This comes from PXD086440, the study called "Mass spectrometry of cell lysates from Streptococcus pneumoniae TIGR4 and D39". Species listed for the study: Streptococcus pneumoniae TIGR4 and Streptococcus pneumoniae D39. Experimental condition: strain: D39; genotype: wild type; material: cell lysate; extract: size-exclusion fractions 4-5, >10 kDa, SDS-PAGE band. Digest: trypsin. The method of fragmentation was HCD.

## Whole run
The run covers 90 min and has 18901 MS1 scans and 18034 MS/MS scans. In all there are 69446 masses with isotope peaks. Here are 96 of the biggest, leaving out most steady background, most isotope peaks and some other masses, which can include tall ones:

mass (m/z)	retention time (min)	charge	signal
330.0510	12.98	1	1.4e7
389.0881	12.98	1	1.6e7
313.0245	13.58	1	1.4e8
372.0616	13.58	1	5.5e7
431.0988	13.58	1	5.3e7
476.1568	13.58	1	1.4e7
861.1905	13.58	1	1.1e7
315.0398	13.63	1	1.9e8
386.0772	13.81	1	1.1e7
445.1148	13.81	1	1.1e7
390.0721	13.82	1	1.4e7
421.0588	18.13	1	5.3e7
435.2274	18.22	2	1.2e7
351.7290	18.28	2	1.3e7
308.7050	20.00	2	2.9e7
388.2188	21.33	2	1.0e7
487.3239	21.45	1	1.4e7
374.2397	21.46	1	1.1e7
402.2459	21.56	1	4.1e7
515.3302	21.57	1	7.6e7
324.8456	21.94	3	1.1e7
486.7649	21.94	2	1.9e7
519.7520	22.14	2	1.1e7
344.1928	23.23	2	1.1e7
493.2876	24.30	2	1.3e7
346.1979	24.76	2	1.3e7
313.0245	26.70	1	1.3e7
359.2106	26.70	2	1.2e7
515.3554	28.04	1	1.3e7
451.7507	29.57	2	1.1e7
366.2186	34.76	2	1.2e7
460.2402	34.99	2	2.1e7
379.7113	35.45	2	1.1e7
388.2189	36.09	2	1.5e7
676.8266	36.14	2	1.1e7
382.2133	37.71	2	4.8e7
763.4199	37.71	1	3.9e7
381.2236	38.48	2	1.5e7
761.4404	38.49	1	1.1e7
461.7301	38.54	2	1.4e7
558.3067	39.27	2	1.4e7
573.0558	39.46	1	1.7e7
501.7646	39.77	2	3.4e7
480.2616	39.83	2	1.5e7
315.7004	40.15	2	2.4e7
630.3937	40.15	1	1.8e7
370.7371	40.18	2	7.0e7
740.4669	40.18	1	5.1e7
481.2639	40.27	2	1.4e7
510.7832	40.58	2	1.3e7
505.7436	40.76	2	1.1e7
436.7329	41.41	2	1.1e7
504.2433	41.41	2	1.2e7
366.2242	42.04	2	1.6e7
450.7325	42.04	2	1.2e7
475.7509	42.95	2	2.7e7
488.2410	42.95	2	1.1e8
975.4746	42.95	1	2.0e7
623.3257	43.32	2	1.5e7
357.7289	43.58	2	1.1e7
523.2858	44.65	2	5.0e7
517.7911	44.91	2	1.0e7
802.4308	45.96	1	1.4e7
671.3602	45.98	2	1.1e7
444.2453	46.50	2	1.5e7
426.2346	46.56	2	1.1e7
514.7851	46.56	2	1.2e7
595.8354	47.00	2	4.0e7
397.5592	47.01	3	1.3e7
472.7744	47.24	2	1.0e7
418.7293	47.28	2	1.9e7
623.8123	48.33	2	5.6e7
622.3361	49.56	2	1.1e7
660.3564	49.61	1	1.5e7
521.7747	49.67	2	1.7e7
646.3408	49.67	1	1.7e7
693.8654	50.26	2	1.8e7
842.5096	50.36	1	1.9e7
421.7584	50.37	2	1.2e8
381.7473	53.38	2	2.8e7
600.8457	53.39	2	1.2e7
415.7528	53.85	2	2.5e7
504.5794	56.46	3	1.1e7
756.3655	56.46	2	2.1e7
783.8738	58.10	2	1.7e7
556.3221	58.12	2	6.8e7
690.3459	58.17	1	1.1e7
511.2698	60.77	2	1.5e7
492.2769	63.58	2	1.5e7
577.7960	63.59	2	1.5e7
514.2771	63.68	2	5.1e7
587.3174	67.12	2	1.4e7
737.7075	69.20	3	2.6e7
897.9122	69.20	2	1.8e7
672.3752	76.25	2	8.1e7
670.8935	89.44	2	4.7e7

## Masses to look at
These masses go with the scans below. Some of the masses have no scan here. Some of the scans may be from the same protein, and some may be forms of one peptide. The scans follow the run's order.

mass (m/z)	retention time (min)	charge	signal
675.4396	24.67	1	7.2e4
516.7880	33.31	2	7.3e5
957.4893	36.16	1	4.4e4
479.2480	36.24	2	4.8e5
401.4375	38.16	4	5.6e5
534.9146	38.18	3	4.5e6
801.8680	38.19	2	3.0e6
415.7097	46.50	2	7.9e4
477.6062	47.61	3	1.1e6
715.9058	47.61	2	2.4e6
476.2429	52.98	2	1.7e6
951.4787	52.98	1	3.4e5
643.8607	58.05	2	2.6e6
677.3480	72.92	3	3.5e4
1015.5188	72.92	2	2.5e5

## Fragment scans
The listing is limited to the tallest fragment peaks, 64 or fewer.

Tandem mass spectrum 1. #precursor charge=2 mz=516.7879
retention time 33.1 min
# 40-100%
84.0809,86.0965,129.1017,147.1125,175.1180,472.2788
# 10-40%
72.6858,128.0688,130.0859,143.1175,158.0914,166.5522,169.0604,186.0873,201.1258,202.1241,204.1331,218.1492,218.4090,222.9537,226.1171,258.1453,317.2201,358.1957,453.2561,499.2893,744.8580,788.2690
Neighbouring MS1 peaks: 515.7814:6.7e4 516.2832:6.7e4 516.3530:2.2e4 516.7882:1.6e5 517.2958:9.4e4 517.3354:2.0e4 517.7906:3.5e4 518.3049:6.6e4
Peaks accounted for: nothing assigned
Suggested sequence: unassigned

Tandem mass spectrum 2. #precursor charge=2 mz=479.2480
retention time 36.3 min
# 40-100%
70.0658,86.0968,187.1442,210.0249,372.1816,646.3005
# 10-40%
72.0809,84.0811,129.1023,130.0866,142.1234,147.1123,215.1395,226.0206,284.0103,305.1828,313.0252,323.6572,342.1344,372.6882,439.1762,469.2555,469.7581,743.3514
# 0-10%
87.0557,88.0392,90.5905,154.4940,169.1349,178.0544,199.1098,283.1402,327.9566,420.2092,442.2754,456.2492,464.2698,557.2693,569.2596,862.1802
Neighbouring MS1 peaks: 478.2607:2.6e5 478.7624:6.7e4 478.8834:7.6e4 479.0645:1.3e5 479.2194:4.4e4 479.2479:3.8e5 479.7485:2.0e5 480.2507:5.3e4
Peaks accounted for:
y1 +K: 147.1123
y3 +SA: 305.1828
y4 +D: 420.2092
y6 +PE: 646.3005
y6++: 323.6572
y7 +P: 743.3514
y7++: 372.1816
b2 +IT: 215.1395
y1-H2O: 129.1023
y1-NH3: 130.0866
a2: 187.1442
int. TP: 199.1098
imm(P): 70.0658
imm(K-NH3): 84.0811
imm(L/I): 86.0968
imm(D): 88.0392
Suggested sequence: ITPPEDSAK (confidence 99%)
From: Prephenate dehydratase (SPD_1197, A0A0H2ZNC6)

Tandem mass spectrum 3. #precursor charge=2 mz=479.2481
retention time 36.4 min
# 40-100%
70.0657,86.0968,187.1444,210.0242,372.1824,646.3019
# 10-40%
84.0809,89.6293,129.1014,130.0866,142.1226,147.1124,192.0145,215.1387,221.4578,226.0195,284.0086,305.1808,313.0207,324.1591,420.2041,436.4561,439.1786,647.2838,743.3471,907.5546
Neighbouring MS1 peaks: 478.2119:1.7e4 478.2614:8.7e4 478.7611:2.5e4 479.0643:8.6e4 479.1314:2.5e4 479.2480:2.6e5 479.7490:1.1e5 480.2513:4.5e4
Same precursor as scan 2 and at about the same time. The peaks in common include scan 2's b2, y1, y3, y4, y6, y7 and y7++.
Peaks accounted for:
y1 +K: 147.1124
y3 +SA: 305.1808
y4 +D: 420.2041
y6 +PE: 646.3019
y7 +P: 743.3471
y7++: 372.1824
b2 +IT: 215.1387
y1-H2O: 129.1014
y1-NH3: 130.0866
a2: 187.1444
int. PPED: 439.1786
imm(P): 70.0657
imm(K-NH3): 84.0809
imm(L/I): 86.0968
Suggested sequence: ITPPEDSAK (confidence 99%)
From: Prephenate dehydratase (SPD_1197, A0A0H2ZNC6)

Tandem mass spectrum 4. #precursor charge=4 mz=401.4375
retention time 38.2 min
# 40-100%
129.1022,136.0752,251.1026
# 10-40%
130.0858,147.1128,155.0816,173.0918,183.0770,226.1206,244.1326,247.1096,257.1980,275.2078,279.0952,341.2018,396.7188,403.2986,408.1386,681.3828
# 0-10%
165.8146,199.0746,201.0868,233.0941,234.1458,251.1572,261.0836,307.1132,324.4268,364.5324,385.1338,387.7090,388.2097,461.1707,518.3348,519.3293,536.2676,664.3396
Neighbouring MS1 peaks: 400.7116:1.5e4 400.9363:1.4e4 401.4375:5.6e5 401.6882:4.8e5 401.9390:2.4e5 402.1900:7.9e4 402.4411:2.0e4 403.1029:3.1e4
Peaks accounted for:
y1 +K: 147.1128
y2 +K: 275.2078
y3 +K: 403.2986
y4 +D: 518.3348
y5 +Y: 681.3828
y5++: 341.2018
b2 +DY: 279.0952
b3 +E: 408.1386
y1-H2O: 129.1022
y1-NH3: 130.0858
y2-H2O: 257.1980
y4-NH3++: 251.1572
y6-H2O++: 396.7188
b2-H2O: 261.0836
b4-H2O: 461.1707
a2: 251.1026
int. EA-CO: 173.0918
int. EA-H2O: 183.0770
int. EA: 201.0868
imm(Y): 136.0752
Suggested sequence: DYEANEAEYDKKK (confidence 99%)
From: Fructose-bisphosphate aldolase (fba, P0A4S1)

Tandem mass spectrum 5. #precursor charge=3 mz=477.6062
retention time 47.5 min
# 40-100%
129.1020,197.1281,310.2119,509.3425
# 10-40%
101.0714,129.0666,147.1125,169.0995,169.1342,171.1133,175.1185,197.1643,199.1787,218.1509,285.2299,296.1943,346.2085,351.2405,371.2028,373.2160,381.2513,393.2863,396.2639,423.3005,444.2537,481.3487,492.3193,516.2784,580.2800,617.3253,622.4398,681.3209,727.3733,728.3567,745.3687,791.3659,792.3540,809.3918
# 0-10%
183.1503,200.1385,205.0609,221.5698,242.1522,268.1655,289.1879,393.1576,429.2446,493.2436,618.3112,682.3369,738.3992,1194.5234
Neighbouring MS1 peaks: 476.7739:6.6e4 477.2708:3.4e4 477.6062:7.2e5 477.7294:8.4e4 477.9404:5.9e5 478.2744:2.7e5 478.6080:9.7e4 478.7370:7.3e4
Peaks accounted for:
y1 +K: 147.1125
y2 +A: 218.1509
y3 +A: 289.1879
y4 +G: 346.2085
y5 +M(+15.99): 493.2436
y6 +S: 580.2800
y7 +T: 681.3209
y8 +Q: 809.3918
b2 +KA: 200.1385
b4 +PV: 396.2639
b5 +L: 509.3425
b6 +I: 622.4398
y1-H2O: 129.1020
y5-CH4SO: 429.2446
y6-CH4SO: 516.2784
y7-CH4SO: 617.3253
y8-H2O: 791.3659
y8-NH3: 792.3540
b5-NH3: 492.3193
a5: 481.3487
int. APV: 268.1655
int. PVL: 310.2119
int. APVL: 381.2513
int. PVLI: 423.3005
imm(Q): 101.0714
Suggested sequence: KAPVLIQTSM(+15.99)GAAK (confidence 99%)
From: Fructose-bisphosphate aldolase (fba, P0A4S1)

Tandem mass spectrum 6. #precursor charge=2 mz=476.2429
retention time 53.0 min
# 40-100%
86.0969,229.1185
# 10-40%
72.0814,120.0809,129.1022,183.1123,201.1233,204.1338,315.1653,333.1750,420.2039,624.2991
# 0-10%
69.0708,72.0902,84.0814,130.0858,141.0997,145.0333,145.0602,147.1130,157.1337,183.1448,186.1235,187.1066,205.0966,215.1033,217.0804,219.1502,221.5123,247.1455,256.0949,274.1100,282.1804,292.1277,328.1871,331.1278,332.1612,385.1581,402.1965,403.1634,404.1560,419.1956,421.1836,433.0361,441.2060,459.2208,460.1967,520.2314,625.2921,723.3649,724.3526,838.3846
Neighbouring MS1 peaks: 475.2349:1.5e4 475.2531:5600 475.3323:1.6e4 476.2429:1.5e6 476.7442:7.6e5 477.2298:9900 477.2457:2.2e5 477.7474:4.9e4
Peaks accounted for:
y1 +K: 147.1130
y2 +G: 204.1338
y3 +E: 333.1750
y4 +S: 420.2039
y6 +FG: 624.2991
y7 +V: 723.3649
y8 +D: 838.3846
b2 +ID: 229.1185
b3 +V: 328.1871
y1-H2O: 129.1022
y1-NH3: 130.0858
y2-H2O: 186.1235
y2-NH3: 187.1066
y3-H2O: 315.1653
y4-H2O: 402.1965
y5-H2O: 459.2208
y5-NH3: 460.1967
a2: 201.1233
int. GS: 145.0602
int. FG: 205.0966
int. DV: 215.1033
int. SE: 217.0804
int. VF-CO: 219.1502
int. VF: 247.1455
int. FGS: 292.1277
imm(V): 72.0814
imm(K-NH3): 84.0814
imm(L/I): 86.0969
imm(F): 120.0809
Suggested sequence: IDVFGSEGK (confidence 99%)
From: Fructose-bisphosphate aldolase (fba, P0A4S1)

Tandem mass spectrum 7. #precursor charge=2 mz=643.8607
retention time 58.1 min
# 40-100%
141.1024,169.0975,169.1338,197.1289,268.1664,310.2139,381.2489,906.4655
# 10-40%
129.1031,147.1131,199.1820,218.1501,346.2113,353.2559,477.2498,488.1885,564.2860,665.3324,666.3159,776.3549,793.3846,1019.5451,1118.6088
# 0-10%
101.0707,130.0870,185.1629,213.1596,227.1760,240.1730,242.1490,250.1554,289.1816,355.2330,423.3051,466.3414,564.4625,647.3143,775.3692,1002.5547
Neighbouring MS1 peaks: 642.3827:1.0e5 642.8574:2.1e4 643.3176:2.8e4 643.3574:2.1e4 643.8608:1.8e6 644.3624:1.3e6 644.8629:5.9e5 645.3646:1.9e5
Compared with scan 5, this peptide measures about 144.09 Da lighter. Shared peaks include that scan's y1, y2, y3 and y4.
Peaks accounted for:
y1 +K: 147.1131
y2 +A: 218.1501
y3 +A: 289.1816
y4 +G: 346.2113
y5 +M: 477.2498
y6 +S: 564.2860
y7 +T: 665.3324
y8 +Q: 793.3846
y9 +I: 906.4655
y10 +L: 1019.5451
y11 +V: 1118.6088
b2 +AP: 169.0975
b3 +V: 268.1664
b4 +L: 381.2489
y1-H2O: 129.1031
y1-NH3: 130.0870
y7-H2O: 647.3143
y8-H2O: 775.3692
y8-NH3: 776.3549
b3-H2O: 250.1554
a2: 141.1024
a3: 240.1730
a4: 353.2559
int. PV-CO: 169.1338
int. PV: 197.1289
int. LI-CO: 199.1820
int. VL: 213.1596
int. LI: 227.1760
int. IQ: 242.1490
int. PVL: 310.2139
int. LIQ: 355.2330
imm(Q): 101.0707
Suggested sequence: APVLIQTSMGAAK (confidence 99%)
From: Fructose-bisphosphate aldolase (fba, P0A4S1)

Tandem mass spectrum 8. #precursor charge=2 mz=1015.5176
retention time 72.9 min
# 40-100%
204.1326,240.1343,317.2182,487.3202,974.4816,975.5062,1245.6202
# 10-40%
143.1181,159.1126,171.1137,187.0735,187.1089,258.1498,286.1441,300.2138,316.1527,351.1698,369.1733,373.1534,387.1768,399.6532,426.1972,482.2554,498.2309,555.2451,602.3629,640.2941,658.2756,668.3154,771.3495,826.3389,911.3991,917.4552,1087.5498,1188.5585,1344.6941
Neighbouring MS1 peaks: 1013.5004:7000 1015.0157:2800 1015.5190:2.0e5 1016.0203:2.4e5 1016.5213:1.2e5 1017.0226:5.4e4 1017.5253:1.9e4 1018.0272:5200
Peaks accounted for:
y2 +GK: 204.1326
y3 +I: 317.2182
y5 +GI: 487.3202
y9: 917.4552
y10 +G: 974.4816
y11 +I: 1087.5498
y13 +GT: 1245.6202
y14 +V: 1344.6941
b2 +GI: 171.1137
b3 +S: 258.1498
y2-NH3: 187.1089
b3-H2O: 240.1343
b7-H2O: 668.3154
a2: 143.1181
Suggested sequence: GISVEAEVGTIGGEEDGIIGK (confidence 99%)
From: Fructose-bisphosphate aldolase (fba, P0A4S1)

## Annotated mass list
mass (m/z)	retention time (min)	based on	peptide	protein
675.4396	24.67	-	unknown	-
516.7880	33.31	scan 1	unknown	-
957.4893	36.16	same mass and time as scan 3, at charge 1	ITPPEDSAK	Prephenate dehydratase (A0A0H2ZNC6)
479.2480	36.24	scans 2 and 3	ITPPEDSAK	Prephenate dehydratase (A0A0H2ZNC6)
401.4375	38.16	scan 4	DYEANEAEYDKKK	fba
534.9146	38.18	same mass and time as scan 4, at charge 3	DYEANEAEYDKKK	fba
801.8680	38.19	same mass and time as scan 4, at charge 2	DYEANEAEYDKKK	fba
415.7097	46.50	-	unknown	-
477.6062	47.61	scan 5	KAPVLIQTSM(+15.99)GAAK	fba
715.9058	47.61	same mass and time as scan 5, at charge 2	KAPVLIQTSM(+15.99)GAAK	fba
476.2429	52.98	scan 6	IDVFGSEGK	fba
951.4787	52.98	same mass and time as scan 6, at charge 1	IDVFGSEGK	fba
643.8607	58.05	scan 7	APVLIQTSMGAAK	fba
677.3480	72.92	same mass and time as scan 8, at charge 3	GISVEAEVGTIGGEEDGIIGK	fba
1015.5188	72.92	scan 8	GISVEAEVGTIGGEEDGIIGK	fba

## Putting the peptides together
- Scans 4, 5, 6, 7 and 8: 5 peptides of Fructose-bisphosphate aldolase (fba, P0A4S1). These scans cover residues 42-55, 130-150, 249-261 and 284-292 of its 293 residues.